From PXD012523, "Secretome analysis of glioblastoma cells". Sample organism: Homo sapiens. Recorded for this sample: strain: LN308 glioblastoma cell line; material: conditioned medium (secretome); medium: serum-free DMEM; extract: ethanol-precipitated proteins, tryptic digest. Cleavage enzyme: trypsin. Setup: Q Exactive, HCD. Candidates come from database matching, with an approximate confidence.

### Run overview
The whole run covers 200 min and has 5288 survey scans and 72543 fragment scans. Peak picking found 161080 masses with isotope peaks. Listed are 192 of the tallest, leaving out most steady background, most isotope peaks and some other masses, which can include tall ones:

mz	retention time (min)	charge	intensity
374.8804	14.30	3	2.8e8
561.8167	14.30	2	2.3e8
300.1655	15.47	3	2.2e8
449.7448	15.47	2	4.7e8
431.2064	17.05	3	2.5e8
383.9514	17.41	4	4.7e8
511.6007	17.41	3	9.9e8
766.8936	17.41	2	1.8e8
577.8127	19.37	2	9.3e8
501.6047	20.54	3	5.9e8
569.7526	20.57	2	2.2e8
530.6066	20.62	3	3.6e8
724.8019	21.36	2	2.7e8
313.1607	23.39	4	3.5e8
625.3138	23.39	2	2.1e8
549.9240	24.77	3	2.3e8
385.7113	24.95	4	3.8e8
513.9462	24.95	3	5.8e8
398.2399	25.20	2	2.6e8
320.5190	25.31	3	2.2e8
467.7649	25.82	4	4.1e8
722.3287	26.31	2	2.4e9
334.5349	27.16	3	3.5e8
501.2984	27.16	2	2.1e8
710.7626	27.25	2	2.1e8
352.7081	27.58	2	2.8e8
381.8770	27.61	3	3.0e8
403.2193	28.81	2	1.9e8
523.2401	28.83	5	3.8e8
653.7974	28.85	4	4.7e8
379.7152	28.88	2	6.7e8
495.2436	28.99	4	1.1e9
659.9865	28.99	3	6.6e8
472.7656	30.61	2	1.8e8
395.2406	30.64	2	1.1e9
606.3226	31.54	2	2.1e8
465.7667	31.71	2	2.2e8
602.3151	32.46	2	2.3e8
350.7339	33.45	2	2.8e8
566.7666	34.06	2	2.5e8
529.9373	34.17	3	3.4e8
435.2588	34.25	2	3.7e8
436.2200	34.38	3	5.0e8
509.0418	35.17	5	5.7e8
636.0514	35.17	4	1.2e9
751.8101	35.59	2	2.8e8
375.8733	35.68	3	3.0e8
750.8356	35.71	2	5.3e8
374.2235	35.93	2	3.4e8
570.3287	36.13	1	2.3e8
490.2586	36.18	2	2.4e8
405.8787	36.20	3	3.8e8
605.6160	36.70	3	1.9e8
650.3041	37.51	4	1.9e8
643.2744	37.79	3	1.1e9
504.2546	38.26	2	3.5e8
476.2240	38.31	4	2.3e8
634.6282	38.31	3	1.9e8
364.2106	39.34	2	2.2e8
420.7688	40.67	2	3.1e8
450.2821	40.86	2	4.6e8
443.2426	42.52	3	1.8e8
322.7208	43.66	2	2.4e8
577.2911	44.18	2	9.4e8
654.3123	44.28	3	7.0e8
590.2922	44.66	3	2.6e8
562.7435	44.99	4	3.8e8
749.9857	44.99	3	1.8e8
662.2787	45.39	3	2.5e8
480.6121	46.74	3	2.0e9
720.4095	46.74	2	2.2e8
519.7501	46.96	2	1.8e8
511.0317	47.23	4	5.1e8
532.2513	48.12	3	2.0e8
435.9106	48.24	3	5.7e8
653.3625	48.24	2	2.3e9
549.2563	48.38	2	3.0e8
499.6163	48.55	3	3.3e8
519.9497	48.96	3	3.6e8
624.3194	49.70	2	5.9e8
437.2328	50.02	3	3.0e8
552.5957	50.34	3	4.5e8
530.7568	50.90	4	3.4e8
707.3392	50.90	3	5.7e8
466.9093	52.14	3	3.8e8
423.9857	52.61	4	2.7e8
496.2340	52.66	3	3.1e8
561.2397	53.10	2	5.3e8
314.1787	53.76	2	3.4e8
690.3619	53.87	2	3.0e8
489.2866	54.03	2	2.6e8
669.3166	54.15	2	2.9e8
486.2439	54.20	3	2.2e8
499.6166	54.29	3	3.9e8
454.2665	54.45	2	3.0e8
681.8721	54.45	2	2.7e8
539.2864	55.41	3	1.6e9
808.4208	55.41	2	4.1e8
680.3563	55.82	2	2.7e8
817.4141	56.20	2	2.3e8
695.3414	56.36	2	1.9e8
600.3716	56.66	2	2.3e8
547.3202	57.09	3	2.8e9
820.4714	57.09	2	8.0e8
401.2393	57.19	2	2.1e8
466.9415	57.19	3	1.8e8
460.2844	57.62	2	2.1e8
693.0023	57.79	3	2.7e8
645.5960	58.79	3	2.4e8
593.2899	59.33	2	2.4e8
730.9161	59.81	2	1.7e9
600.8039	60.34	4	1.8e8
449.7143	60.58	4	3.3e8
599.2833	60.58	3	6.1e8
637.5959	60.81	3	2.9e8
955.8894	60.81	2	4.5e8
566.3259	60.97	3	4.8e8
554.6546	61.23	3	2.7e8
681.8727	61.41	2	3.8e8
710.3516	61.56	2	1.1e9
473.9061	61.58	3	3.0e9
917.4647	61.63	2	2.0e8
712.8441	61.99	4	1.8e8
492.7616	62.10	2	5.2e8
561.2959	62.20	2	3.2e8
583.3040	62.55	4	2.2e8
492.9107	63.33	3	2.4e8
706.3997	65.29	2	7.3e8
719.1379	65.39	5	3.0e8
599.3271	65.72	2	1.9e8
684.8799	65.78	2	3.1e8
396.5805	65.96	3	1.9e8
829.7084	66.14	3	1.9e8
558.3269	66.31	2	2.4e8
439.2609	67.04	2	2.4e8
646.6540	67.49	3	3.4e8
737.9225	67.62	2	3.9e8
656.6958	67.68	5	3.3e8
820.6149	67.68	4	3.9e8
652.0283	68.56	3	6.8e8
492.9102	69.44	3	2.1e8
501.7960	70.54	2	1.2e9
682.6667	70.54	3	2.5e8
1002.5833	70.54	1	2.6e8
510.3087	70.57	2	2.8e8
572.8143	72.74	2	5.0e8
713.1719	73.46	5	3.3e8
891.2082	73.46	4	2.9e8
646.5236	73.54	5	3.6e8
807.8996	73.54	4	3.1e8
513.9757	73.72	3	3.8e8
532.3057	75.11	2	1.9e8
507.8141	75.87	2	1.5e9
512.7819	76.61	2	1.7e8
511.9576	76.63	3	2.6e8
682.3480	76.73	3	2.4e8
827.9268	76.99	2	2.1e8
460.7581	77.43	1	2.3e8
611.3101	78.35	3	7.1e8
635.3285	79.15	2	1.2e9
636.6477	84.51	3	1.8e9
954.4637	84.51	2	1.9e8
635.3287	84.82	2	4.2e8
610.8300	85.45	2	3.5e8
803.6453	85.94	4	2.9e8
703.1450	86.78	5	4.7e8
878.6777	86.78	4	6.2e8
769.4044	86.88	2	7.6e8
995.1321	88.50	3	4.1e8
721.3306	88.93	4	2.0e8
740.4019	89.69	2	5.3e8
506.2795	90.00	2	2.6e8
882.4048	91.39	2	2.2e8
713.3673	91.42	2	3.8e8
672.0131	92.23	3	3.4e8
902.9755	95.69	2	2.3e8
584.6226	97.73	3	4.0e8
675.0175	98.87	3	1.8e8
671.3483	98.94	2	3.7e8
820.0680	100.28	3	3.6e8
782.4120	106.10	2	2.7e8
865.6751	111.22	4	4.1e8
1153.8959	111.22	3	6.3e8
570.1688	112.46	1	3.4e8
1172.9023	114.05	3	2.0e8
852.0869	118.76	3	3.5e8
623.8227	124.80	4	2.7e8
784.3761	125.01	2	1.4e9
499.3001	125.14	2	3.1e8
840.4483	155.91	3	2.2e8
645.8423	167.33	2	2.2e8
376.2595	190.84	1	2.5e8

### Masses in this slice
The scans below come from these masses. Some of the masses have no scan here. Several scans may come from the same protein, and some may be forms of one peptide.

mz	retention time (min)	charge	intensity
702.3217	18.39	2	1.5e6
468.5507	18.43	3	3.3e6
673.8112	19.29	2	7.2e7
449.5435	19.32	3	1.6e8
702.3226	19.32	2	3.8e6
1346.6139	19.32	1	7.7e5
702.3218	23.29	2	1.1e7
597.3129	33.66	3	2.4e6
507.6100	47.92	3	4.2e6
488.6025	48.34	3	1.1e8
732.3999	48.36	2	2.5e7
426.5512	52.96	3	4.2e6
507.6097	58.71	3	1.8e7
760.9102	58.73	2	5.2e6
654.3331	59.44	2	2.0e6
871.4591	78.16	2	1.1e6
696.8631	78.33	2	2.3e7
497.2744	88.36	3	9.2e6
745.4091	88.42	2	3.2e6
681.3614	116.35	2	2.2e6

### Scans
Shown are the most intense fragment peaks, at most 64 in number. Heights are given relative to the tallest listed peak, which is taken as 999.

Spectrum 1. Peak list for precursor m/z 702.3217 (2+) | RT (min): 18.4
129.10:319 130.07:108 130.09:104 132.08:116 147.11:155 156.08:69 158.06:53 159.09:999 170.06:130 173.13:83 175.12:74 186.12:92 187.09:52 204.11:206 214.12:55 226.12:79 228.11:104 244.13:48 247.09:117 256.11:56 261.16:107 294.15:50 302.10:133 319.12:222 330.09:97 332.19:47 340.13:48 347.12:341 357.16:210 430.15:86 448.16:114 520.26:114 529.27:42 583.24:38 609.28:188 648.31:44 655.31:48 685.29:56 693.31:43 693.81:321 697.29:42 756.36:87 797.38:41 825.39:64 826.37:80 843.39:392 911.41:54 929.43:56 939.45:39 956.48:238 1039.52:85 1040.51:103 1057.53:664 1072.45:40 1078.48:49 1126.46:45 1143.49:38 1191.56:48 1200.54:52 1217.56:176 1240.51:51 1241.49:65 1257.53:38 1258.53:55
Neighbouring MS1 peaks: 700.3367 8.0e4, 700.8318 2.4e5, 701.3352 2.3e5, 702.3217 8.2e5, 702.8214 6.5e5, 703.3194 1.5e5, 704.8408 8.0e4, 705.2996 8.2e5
Rank 1: WC[+57.0215]TISTH[+57.0215]EANK (confidence 65%); WC[+57.0215]TISTHE[+57.0215]ANK (confidence 5%)
Positional isomers that this scan does not fully resolve.
Source protein: Serotransferrin (TF, Q29443, Bos taurus), a common contaminant, if the peptide is right
Interpreted peaks (top candidate): 129.10 y1-H2O, 130.09 y1-NH3, 147.11 y1, 159.09 imm. W, 244.13 y2-NH3, 261.16 y2, 319.12 a2, 332.19 y3, 347.12 b2, 430.15 b3-H2O, 448.16 b3, 520.26 y9-H2O++, 529.27 y9++, 609.28 y10++, 655.31 y5, 693.31 p-H2O++, 693.81 p-NH3++, 756.36 y6, 825.39 y7-H2O, 826.37 y7-NH3, 843.39 y7, 939.45 y8-NH3, 956.48 y8, 1039.52 y9-H2O, 1040.51 y9-NH3, 1057.53 y9, 1072.45 b8, 1143.49 b9, 1200.54 y10-NH3, 1217.56 y10, 1240.51 b10-NH3, 1257.53 b10, 1258.53 b10 isotope

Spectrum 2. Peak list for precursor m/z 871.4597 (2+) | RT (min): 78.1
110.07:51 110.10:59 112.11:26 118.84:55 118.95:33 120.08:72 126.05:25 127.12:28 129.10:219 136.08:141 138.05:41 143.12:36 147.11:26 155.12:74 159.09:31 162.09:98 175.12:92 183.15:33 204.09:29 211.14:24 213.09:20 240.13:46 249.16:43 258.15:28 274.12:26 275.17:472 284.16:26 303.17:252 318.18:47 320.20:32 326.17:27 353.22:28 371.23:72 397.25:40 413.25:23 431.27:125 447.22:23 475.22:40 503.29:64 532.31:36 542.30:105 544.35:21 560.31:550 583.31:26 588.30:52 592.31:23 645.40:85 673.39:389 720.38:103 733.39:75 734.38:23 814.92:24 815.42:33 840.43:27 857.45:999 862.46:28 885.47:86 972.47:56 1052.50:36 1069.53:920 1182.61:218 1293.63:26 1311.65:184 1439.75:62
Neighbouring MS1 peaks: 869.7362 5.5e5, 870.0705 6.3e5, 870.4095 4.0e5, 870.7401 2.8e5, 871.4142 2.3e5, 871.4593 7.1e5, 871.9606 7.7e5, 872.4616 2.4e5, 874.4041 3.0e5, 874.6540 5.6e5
Rank 1: [+26.0157]-LYKELPDPQESIQR (confidence 80%)
Source protein: Serotransferrin (TF, Q29443, Bos taurus), a common contaminant, if the peptide is right
Interpreted peaks: 112.11 a1, 136.08 imm. Y, 175.12 y1, 183.15 int LP-CO, 211.14 int LP, 213.09 int PD, 240.13 int KE-H2O, 258.15 int KE, 275.17 a2, 303.17 b2, 326.17 int LPD, 353.22 int KEL-H2O, 371.23 int KEL, 413.25 b3-H2O, 431.27 b3, 503.29 y4, 532.31 a4, 542.30 b4-H2O, 560.31 b4, 645.40 a5, 673.39 b5, 720.38 b12++, 857.45 y7, 862.46 p-H2O++, 885.47 b7, 972.47 y8, 1052.50 y9-NH3, 1069.53 y9, 1182.61 y10, 1293.63 y11-H2O, 1311.65 y11, 1439.75 b12

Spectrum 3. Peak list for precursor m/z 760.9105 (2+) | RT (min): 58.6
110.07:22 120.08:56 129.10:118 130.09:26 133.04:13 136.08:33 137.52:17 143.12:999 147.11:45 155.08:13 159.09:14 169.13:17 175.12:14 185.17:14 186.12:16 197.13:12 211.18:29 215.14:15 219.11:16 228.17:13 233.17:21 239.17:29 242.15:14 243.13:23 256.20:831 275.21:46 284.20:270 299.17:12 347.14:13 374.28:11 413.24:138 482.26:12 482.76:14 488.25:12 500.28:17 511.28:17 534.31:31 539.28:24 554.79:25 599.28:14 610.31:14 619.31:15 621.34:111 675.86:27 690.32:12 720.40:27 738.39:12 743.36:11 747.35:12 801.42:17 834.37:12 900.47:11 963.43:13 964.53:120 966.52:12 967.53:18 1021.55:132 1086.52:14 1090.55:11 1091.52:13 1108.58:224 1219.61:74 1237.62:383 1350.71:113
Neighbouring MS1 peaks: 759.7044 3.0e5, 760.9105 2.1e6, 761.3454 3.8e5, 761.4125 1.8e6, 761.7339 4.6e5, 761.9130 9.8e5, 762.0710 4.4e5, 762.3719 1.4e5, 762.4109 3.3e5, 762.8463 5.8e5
Rank 1: [+57.0215]-ILESGPFVSC[+57.0215]VKK (confidence 70%)
Source protein: Serotransferrin (TF, Q29443, Bos taurus), a common contaminant, if the peptide is right
Interpreted peaks: 120.08 imm. F, 129.10 y1-H2O, 130.09 y1-NH3, 133.04 imm. C(cam), 143.12 a1, 147.11 y1, 155.08 int GP, 215.14 int LE-CO, 228.17 int VK, 243.13 int LE, 256.20 a2, 275.21 y2, 284.20 b2, 347.14 int VSC[+57.0215], 374.28 y3, 413.24 b3, 482.26 b4-H2O, 482.76 y8++, 500.28 b4, 511.28 y9++, 534.31 y4, 539.28 b5-H2O, 554.79 y10++, 610.31 y11-H2O++, 619.31 y11++, 621.34 y5, 675.86 y12++, 690.32 int PFVSC[+57.0215]V, 720.40 y6, 801.42 b7, 964.53 y8, 1021.55 y9, 1108.58 y10, 1219.61 y11-H2O, 1237.62 y11, 1350.71 y12

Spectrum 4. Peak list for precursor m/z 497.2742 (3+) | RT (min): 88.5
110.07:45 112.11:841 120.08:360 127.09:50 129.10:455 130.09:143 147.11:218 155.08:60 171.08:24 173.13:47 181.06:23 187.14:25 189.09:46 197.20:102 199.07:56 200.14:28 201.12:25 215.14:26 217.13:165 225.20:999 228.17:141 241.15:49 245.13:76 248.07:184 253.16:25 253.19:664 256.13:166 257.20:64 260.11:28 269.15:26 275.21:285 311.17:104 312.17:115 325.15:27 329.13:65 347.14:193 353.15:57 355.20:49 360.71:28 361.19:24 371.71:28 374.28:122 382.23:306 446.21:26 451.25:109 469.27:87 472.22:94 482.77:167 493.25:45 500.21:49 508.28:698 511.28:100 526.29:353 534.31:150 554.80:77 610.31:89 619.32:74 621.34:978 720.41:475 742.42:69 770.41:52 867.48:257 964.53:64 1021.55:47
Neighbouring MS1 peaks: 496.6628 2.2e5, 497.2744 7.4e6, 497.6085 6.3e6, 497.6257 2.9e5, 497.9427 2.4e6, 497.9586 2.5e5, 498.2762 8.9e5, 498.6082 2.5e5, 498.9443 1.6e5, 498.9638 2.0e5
Rank 1: [+26.0157]-ILESGPFVSC[+57.0215]VKK (confidence 90%)
Source protein: Serotransferrin (TF, Q29443, Bos taurus), a common contaminant
Interpreted peaks: 112.11 a1, 120.08 imm. F, 127.09 int GP-CO, 129.10 y1-H2O, 130.09 y1-NH3, 147.11 y1, 155.08 int GP, 217.13 int PF-CO, 225.20 a2, 228.17 int VK, 245.13 int PF, 248.07 int SC[+57.0215], 253.19 b2, 257.20 y2-H2O, 260.11 int C[+57.0215]V, 275.21 y2, 311.17 y5++, 329.13 int VSC[+57.0215]-H2O, 347.14 int VSC[+57.0215], 360.71 y6++, 374.28 y3, 382.23 b3, 446.21 int VSC[+57.0215]V, 451.25 b4-H2O, 469.27 b4, 482.77 y8++, 508.28 b5-H2O, 511.28 y9++, 526.29 b5, 534.31 y4, 554.80 y10++, 610.31 y11-H2O++, 619.32 y11++, 621.34 y5, 720.41 y6, 742.42 a7, 770.41 b7, 867.48 y7, 964.53 y8, 1021.55 y9

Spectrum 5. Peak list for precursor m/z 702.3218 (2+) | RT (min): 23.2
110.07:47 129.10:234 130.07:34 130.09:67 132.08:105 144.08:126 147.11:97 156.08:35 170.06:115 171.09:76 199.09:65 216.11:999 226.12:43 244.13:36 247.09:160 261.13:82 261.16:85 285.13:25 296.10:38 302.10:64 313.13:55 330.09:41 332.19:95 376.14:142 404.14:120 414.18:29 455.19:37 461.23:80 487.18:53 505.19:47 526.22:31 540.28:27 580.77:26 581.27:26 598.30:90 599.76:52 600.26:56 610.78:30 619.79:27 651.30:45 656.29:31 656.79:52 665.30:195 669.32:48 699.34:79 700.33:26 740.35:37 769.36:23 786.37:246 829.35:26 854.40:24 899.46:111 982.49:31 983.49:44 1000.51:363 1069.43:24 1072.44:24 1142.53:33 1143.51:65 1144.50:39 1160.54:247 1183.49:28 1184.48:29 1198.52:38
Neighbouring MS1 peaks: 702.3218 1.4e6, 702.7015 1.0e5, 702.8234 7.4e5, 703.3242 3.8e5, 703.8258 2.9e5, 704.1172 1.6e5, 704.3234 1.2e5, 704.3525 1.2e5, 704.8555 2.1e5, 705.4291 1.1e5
Rank 1: [+57.0215]-WC[+57.0215]TISTHEANK (confidence 80%)
Source protein: Serotransferrin (TF, Q29443, Bos taurus), a common contaminant, if the peptide is right
Interpreted peaks: 110.07 imm. H, 129.10 y1-H2O, 130.09 y1-NH3, 147.11 y1, 216.11 a1, 244.13 y2-NH3, 261.16 y2, 332.19 y3, 376.14 a2, 404.14 b2, 455.19 int STHE, 461.23 y4, 487.18 b3-H2O, 505.19 b3, 580.77 y10++, 581.27 y5-NH3, 598.30 y5, 600.26 b4-H2O, 699.34 y6, 786.37 y7, 899.46 y8, 982.49 y9-H2O, 983.49 y9-NH3, 1000.51 y9, 1142.53 y10-H2O, 1143.51 y10-NH3, 1160.54 y10

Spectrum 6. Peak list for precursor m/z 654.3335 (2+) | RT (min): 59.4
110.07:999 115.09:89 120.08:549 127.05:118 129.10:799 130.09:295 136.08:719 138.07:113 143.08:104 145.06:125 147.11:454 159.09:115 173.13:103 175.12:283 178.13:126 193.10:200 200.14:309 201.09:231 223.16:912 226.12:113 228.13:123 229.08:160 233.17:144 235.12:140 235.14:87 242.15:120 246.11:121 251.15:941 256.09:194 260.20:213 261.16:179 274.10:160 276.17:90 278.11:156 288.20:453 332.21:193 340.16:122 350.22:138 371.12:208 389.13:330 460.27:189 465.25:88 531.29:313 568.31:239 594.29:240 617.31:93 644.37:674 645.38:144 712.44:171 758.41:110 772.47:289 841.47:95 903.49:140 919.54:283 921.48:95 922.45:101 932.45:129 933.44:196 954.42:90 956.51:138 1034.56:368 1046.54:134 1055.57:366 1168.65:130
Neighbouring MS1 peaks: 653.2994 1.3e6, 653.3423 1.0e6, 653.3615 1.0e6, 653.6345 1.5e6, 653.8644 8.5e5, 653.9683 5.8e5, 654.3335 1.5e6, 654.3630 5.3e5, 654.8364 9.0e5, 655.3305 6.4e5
Rank 1: [+57.0215]-DTDFKLNELR (confidence 80%); D[+57.0215]TDFKLNELR (confidence 10%)
Positional isomers that this scan does not fully resolve.
Source protein: Serotransferrin (TF, Q29443, Bos taurus), a common contaminant
Interpreted peaks (top candidate): 120.08 imm. F, 145.06 a1, 175.12 y1, 246.11 a2, 256.09 b2-H2O, 274.10 b2, 288.20 y2, 371.12 b3-H2O, 389.13 b3, 460.27 y7++, 531.29 y4, 568.31 y9++, 644.37 y5, 772.47 y6, 919.54 y7, 1034.56 y8

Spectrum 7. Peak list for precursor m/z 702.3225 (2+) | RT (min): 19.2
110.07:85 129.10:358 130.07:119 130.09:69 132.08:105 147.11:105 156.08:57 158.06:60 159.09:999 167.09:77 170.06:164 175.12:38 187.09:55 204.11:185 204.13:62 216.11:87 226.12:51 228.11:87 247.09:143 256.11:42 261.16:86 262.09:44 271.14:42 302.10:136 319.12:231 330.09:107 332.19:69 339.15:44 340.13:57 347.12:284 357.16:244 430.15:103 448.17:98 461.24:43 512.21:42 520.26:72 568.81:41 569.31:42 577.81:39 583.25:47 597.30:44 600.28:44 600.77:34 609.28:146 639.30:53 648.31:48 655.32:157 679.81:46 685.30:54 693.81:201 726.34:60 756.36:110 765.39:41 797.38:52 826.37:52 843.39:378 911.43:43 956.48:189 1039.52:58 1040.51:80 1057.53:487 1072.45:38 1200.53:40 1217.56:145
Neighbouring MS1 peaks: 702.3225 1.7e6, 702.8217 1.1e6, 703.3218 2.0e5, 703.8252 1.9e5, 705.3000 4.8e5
Rank 1: WC[+57.0215]TISTH[+57.0215]EANK (confidence 75%)
Source protein: Serotransferrin (TF, Q29443, Bos taurus), a common contaminant, if the peptide is right
Interpreted peaks: 110.07 imm. H, 129.10 y1-H2O, 130.09 y1-NH3, 147.11 y1, 159.09 imm. W, 261.16 y2, 262.09 int C[+57.0215]T, 319.12 a2, 332.19 y3, 347.12 b2, 430.15 b3-H2O, 448.17 b3, 461.24 y4, 512.21 int STH[+57.0215]E, 520.26 y9-H2O++, 600.28 y10-H2O++, 600.77 y10-NH3++, 609.28 y10++, 655.32 y5, 693.81 p-NH3++, 756.36 y6, 826.37 y7-NH3, 843.39 y7, 956.48 y8, 1039.52 y9-H2O, 1040.51 y9-NH3, 1057.53 y9, 1072.45 b8, 1200.53 y10-NH3, 1217.56 y10

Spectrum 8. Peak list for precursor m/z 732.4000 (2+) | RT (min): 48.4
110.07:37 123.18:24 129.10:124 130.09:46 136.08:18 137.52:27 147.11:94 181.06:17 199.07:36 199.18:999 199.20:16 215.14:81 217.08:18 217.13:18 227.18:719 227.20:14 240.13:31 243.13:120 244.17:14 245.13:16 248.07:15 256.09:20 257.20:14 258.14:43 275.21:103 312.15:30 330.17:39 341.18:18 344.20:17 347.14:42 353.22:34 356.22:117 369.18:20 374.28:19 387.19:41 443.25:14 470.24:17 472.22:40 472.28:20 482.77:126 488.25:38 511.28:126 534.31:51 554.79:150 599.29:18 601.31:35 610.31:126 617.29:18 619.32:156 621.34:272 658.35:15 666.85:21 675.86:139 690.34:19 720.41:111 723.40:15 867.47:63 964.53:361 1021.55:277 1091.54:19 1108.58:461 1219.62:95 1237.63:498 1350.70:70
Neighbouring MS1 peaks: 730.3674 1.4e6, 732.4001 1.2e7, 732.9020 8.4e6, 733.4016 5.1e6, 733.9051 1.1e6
Against scan 4, the neutral mass is about 26.02 Da lighter. The peaks in common include scan 4's y6, y7, y8, y8++, y9, y9++, y10++ and y11++. Shifted by that mass: that scan's b2 to 227.18, b3 to 356.22, b4 to 443.25.
Rank 1: ILESGPFVSC[+57.0215]VKK (confidence 99%)
Source protein: Serotransferrin (TF, Q29443, Bos taurus), a common contaminant
Interpreted peaks: 129.10 y1-H2O, 130.09 y1-NH3, 147.11 y1, 199.07 int ES-H2O, 199.18 a2, 215.14 int LE-CO, 217.08 int ES, 217.13 int PF-CO, 227.18 b2, 243.13 int LE, 245.13 int PF, 248.07 int SC[+57.0215], 257.20 y2-H2O, 275.21 y2, 312.15 int LES-H2O, 330.17 int LES, 344.20 int PFV, 347.14 int VSC[+57.0215], 356.22 b3, 374.28 y3, 387.19 int LESG, 443.25 b4, 482.77 y8++, 511.28 y9++, 534.31 y4, 554.79 y10++, 610.31 y11-H2O++, 619.32 y11++, 621.34 y5, 666.85 y12-H2O++, 675.86 y12++, 720.41 y6, 723.40 p-H2O++, 867.47 y7, 964.53 y8, 1021.55 y9, 1108.58 y10, 1219.62 y11-H2O, 1237.63 y11, 1350.70 y12

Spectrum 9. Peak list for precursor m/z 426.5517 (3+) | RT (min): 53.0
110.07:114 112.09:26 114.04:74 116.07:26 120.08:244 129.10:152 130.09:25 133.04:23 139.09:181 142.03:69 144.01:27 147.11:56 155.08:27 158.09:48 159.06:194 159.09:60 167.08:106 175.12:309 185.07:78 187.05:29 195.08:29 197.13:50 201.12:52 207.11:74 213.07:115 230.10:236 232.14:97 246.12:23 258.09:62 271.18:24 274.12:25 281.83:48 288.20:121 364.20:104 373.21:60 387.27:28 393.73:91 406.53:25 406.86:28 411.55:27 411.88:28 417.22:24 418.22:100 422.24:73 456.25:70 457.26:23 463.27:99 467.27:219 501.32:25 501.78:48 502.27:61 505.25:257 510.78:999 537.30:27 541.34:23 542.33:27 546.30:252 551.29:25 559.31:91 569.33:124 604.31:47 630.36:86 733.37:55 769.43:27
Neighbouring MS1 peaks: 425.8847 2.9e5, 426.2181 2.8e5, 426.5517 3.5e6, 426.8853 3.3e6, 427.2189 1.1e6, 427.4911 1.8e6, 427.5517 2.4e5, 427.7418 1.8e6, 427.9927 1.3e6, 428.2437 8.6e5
Rank 1: [+26.0157]-C[+57.0215]ASFRENVLR (confidence 90%)
Source protein: Serotransferrin (TF, Q29443, Bos taurus), a common contaminant
Interpreted peaks: 112.09 imm. R-NH3, 120.08 imm. F, 133.04 imm. C(cam), 158.09 y1-NH3, 159.06 a1, 175.12 y1, 187.05 b1, 230.10 a2, 258.09 b2, 271.18 y2-NH3, 288.20 y2, 387.27 y3, 393.73 y6++, 456.25 int ENVL, 467.27 y7++, 501.32 y4, 501.78 y8-H2O++, 502.27 y8-NH3++, 510.78 y8++, 537.30 y9-H2O++, 546.30 y9++, 630.36 y5, 769.43 y6-NH3

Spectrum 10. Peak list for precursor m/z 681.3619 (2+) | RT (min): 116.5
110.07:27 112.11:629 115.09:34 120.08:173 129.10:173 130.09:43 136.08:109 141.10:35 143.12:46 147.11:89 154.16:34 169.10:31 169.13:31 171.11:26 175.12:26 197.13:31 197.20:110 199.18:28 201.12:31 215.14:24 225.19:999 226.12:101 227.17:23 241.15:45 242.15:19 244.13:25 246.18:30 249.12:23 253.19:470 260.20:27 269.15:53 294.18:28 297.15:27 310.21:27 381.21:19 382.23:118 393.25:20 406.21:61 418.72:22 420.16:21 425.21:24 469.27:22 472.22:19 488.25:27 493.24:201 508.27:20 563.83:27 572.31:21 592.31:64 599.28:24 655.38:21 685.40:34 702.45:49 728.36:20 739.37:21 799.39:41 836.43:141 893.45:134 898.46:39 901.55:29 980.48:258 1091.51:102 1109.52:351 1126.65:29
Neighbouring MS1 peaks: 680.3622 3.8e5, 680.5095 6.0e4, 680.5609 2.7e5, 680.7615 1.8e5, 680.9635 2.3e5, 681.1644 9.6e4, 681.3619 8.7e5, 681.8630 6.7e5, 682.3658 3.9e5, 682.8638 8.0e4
Compared with scan 4, the neutral mass is about 128.09 Da lighter. Recurring here: scan 4's b2, b3, b4 and y1. Shifted by that mass: scan 4's y3 to 246.18 (y2 here), y4 to 406.21 (y3 here), y5 to 493.24 (y4 here), y6 to 592.31 (y5 here), y7 to 739.37 (y6 here).
Rank 1: [+26.0157]-ILESGPFVSC[+57.0215]VK (confidence 75%)
Source protein: Serotransferrin (TF, Q29443, Bos taurus), a common contaminant, if the peptide is right
Interpreted peaks: 112.11 a1, 120.08 imm. F, 129.10 y1-H2O, 130.09 y1-NH3, 147.11 y1, 225.19 a2, 246.18 y2, 253.19 b2, 382.23 b3, 406.21 y3, 418.72 y7++, 469.27 b4, 493.24 y4, 508.27 b5-H2O, 592.31 y5, 739.37 y6, 836.43 y7, 893.45 y8, 980.48 y9, 1091.51 y10-H2O, 1109.52 y10

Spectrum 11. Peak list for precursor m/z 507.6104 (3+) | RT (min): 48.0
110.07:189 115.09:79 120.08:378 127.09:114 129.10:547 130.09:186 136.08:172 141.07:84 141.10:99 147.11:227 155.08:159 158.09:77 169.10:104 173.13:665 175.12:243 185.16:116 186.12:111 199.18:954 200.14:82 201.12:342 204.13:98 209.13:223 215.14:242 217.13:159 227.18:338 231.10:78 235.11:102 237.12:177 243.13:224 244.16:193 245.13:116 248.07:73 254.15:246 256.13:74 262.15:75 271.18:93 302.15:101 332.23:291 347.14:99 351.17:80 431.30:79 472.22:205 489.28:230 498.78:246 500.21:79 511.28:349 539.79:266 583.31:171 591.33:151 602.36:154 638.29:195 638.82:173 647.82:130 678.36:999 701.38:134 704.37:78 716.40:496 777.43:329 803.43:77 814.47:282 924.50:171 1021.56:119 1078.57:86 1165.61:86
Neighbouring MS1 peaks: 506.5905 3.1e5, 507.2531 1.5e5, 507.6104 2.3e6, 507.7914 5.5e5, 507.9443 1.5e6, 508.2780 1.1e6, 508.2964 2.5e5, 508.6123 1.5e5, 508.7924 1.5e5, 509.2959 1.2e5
Compared with scan 8, this peptide measures about 57.02 Da heavier. The peaks in common include scan 8's b2 and y1. Moved by the same mass: scan 8's y2 to 332.23, y3 to 431.30, y4 to 591.33, y5 to 678.36, y6 to 777.43.
Rank 1: ILESGPFVSC[+57.0215]VK[+57.0215]K (confidence 75%)
Source protein: Serotransferrin (TF, Q29443, Bos taurus), a common contaminant, if the peptide is right
Interpreted peaks: 120.08 imm. F, 127.09 int GP-CO, 129.10 y1-H2O, 130.09 y1-NH3, 147.11 y1, 155.08 int GP, 199.18 a2, 215.14 int LE-CO, 217.13 int PF-CO, 227.18 b2, 243.13 int LE, 245.13 int PF, 248.07 int SC[+57.0215], 302.15 int GPF, 332.23 y2, 347.14 int VSC[+57.0215], 431.30 y3, 511.28 y8++, 539.79 y9++, 583.31 y10++, 591.33 y4, 638.82 y11-H2O++, 647.82 y11++, 678.36 y5, 704.37 y12++, 777.43 y6, 924.50 y7, 1021.56 y8, 1078.57 y9, 1165.61 y10

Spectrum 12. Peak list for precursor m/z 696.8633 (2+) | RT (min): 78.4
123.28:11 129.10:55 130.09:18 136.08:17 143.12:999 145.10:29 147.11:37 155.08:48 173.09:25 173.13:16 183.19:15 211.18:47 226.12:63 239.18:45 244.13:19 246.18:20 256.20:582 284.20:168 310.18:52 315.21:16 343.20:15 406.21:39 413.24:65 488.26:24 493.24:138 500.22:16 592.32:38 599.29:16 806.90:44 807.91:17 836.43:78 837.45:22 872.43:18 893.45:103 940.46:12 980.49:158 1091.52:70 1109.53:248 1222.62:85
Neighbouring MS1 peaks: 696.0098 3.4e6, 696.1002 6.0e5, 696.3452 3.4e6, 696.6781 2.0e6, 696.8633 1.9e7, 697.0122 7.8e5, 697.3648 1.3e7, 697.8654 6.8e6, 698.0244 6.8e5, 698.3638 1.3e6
Rank 1: [+57.0215]-ILESGPFVSC[+57.0215]VK (confidence 80%)
Source protein: Serotransferrin (TF, Q29443, Bos taurus), a common contaminant, if the peptide is right
Interpreted peaks: 129.10 y1-H2O, 130.09 y1-NH3, 143.12 a1, 147.11 y1, 155.08 int GP, 246.18 y2, 256.20 a2, 284.20 b2, 406.21 y3, 413.24 b3, 493.24 y4, 592.32 y5, 836.43 y7, 893.45 y8, 980.49 y9, 1091.52 y10-H2O, 1109.53 y10, 1222.62 y11

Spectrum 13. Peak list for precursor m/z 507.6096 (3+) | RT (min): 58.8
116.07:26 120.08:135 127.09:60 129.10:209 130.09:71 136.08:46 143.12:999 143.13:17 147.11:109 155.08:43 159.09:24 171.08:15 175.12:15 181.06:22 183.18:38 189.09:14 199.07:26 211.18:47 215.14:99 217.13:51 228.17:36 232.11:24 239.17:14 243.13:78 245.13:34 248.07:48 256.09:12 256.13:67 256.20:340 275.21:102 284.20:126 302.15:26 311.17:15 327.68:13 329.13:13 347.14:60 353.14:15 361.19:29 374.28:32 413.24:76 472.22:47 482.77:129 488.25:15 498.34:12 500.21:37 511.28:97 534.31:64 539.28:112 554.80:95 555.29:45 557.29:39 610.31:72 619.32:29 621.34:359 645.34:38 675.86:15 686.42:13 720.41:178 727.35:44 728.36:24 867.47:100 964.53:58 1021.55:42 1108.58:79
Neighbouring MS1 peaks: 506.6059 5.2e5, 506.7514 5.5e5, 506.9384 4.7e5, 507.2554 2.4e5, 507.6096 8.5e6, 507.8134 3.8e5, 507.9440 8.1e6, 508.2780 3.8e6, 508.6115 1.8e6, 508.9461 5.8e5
Relative to scan 8, the neutral mass is about 57.02 Da heavier. Recurring here: scan 8's y8, y8++, y9, y9++, y10, y10++, y11++ and y12++. Shifted by that mass: scan 8's b2 to 284.20, b3 to 413.24.
Rank 1: [+57.0215]-ILESGPFVSC[+57.0215]VKK (confidence 85%)
Source protein: Serotransferrin (TF, Q29443, Bos taurus), a common contaminant
Interpreted peaks: 120.08 imm. F, 127.09 int GP-CO, 129.10 y1-H2O, 130.09 y1-NH3, 143.12 a1, 147.11 y1, 155.08 int GP, 215.14 int LE-CO, 217.13 int PF-CO, 228.17 int VK, 243.13 int LE, 245.13 int PF, 248.07 int SC[+57.0215], 256.20 a2, 275.21 y2, 284.20 b2, 302.15 int GPF, 311.17 y5++, 329.13 int VSC[+57.0215]-H2O, 347.14 int VSC[+57.0215], 374.28 y3, 413.24 b3, 482.77 y8++, 511.28 y9++, 534.31 y4, 539.28 b5-H2O, 554.80 y10++, 557.29 b5, 610.31 y11-H2O++, 619.32 y11++, 621.34 y5, 675.86 y12++, 720.41 y6, 867.47 y7, 964.53 y8, 1021.55 y9, 1108.58 y10

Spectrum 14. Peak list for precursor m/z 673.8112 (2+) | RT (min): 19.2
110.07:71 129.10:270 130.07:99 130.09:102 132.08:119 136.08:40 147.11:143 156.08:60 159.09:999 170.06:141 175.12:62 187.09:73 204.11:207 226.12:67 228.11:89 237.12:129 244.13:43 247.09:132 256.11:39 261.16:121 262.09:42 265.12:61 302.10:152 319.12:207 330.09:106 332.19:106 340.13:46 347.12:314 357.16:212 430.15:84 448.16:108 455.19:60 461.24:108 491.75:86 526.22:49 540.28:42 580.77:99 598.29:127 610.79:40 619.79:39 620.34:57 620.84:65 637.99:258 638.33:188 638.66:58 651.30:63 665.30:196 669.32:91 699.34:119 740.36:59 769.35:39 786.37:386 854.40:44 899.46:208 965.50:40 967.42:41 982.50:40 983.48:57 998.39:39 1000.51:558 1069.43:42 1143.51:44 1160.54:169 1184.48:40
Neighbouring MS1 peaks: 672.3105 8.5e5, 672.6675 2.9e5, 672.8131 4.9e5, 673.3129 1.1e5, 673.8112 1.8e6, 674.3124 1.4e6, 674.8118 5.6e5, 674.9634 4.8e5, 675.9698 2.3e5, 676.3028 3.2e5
Rank 1: WC[+57.0215]TISTHEANK (confidence 99%)
Source protein: Serotransferrin (TF, Q29443, Bos taurus), a common contaminant
Interpreted peaks: 110.07 imm. H, 129.10 y1-H2O, 130.09 y1-NH3, 147.11 y1, 159.09 imm. W, 244.13 y2-NH3, 261.16 y2, 262.09 int C[+57.0215]T, 319.12 a2, 332.19 y3, 347.12 b2, 430.15 b3-H2O, 448.16 b3, 455.19 int STHE, 461.24 y4, 491.75 y9-H2O++, 580.77 y10++, 598.29 y5, 665.30 p-NH3++, 699.34 y6, 769.35 y7-NH3, 786.37 y7, 899.46 y8, 982.50 y9-H2O, 983.48 y9-NH3, 1000.51 y9, 1143.51 y10-NH3, 1160.54 y10

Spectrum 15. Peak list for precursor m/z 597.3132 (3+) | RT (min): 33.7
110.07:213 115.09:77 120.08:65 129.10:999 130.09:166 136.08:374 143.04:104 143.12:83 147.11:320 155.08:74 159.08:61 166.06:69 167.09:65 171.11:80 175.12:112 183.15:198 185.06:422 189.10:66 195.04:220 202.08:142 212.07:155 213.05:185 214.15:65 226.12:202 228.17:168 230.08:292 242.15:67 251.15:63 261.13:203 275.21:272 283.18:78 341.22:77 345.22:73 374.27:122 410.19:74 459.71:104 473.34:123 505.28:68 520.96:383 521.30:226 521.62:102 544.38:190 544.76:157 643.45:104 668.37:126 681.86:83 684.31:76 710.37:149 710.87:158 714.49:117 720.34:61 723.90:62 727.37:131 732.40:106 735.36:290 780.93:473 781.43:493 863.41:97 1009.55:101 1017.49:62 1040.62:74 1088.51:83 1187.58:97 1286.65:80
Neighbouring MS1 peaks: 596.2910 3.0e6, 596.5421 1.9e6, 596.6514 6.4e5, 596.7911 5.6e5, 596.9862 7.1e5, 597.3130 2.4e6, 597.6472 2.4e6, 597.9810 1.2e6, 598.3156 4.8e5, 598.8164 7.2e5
Rank 1: DNPQTH[+57.0215]YYAVAVVKK (confidence 75%)
Source protein: Serotransferrin (TF, Q29443, Bos taurus), a common contaminant, if the peptide is right
Interpreted peaks: 110.07 imm. H, 129.10 y1-H2O, 130.09 y1-NH3, 136.08 imm. Y, 147.11 y1, 202.08 a2, 212.07 b2-H2O, 213.05 b2-NH3, 230.08 b2, 242.15 int AVA, 275.21 y2, 341.22 int AVAV, 374.27 y3, 473.34 y4, 520.96 y13+++, 544.38 y5, 643.45 y6, 668.37 y11++, 684.31 int PQTH[+57.0215]Y, 714.49 y7, 723.90 y12-NH3++, 732.40 y12++, 780.93 y13++, 781.43 y13++ isotope, 1040.62 y9

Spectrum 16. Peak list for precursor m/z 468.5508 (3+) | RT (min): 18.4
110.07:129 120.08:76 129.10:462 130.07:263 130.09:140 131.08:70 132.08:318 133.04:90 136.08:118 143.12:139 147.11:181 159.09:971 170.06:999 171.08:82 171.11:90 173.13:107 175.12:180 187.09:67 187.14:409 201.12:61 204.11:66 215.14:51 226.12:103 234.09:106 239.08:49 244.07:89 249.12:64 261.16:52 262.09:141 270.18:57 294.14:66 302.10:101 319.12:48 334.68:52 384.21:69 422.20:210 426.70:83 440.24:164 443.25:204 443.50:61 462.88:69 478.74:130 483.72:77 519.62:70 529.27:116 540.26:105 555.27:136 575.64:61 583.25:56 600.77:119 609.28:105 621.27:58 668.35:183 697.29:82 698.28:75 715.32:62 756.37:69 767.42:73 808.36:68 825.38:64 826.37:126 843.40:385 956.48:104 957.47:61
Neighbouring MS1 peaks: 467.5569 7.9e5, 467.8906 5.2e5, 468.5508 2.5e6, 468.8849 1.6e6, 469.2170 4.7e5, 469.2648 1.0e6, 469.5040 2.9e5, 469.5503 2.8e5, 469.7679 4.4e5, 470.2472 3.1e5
Against scan 14, the neutral mass is about 57.02 Da heavier. Shared peaks include that scan's y1 and y2. Shifted by that mass, divided by the ion's charge: scan 14's y6 to 756.37, y7 to 843.40, y8 to 956.48, y10++ to 609.28.
Rank 1: WC[+57.0215]TISTH[+57.0215]EANK (confidence 65%); WC[+57.0215]TISTHE[+57.0215]ANK (confidence 5%)
Positional isomers that this scan does not fully resolve.
Source protein: Serotransferrin (TF, Q29443, Bos taurus), a common contaminant, if the peptide is right
Interpreted peaks (top candidate): 110.07 imm. H, 129.10 y1-H2O, 130.09 y1-NH3, 131.08 y2++, 133.04 imm. C(cam), 147.11 y1, 159.09 imm. W, 261.16 y2, 319.12 a2, 422.20 y7++, 462.88 p-NH3+++, 478.74 y8++, 529.27 y9++, 600.77 y10-NH3++, 609.28 y10++, 756.37 y6, 825.38 y7-H2O, 826.37 y7-NH3, 843.40 y7, 956.48 y8

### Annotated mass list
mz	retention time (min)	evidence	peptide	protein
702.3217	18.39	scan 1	WC[+57.0215]TISTH[+57.0215]EANK (uncertain)	TF of Bos taurus, a contaminant, if the peptide is right
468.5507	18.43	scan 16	WC[+57.0215]TISTH[+57.0215]EANK (uncertain)	TF of Bos taurus, a contaminant, if the peptide is right
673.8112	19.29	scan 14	WC[+57.0215]TISTHEANK	TF of Bos taurus, a contaminant
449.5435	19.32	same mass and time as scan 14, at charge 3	WC[+57.0215]TISTHEANK	TF of Bos taurus, a contaminant
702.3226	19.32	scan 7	WC[+57.0215]TISTH[+57.0215]EANK (uncertain)	TF of Bos taurus, a contaminant, if the peptide is right
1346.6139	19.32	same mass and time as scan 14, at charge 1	WC[+57.0215]TISTHEANK	TF of Bos taurus, a contaminant
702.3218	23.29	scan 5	[+57.0215]-WC[+57.0215]TISTHEANK (uncertain)	TF of Bos taurus, a contaminant, if the peptide is right
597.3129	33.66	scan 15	DNPQTH[+57.0215]YYAVAVVKK (uncertain)	TF of Bos taurus, a contaminant, if the peptide is right
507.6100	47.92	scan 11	ILESGPFVSC[+57.0215]VK[+57.0215]K (uncertain)	TF of Bos taurus, a contaminant, if the peptide is right
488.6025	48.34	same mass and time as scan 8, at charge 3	ILESGPFVSC[+57.0215]VKK	TF of Bos taurus, a contaminant
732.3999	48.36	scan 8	ILESGPFVSC[+57.0215]VKK	TF of Bos taurus, a contaminant
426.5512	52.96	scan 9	[+26.0157]-C[+57.0215]ASFRENVLR	TF of Bos taurus, a contaminant
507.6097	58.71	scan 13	[+57.0215]-ILESGPFVSC[+57.0215]VKK	TF of Bos taurus, a contaminant
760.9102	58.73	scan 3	[+57.0215]-ILESGPFVSC[+57.0215]VKK (uncertain)	TF of Bos taurus, a contaminant, if the peptide is right
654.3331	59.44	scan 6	[+57.0215]-DTDFKLNELR (site uncertain)	TF of Bos taurus, a contaminant
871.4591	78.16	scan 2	[+26.0157]-LYKELPDPQESIQR (uncertain)	TF of Bos taurus, a contaminant, if the peptide is right
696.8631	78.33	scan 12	[+57.0215]-ILESGPFVSC[+57.0215]VK (uncertain)	TF of Bos taurus, a contaminant, if the peptide is right
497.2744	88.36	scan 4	[+26.0157]-ILESGPFVSC[+57.0215]VKK	TF of Bos taurus, a contaminant
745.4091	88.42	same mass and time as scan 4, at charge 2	[+26.0157]-ILESGPFVSC[+57.0215]VKK	TF of Bos taurus, a contaminant
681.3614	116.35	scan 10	[+26.0157]-ILESGPFVSC[+57.0215]VK (uncertain)	TF of Bos taurus, a contaminant, if the peptide is right

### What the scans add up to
- Scans 4, 6, 8, 9, 13 and 14: 4 peptides of Serotransferrin (TF, Q29443, Bos taurus), a common contaminant. These scans cover residues 27-60 and 122-131 of its 704 residues. Scans 1, 2, 3, 5, 7, 10, 11, 12, 15 and 16 may belong here too.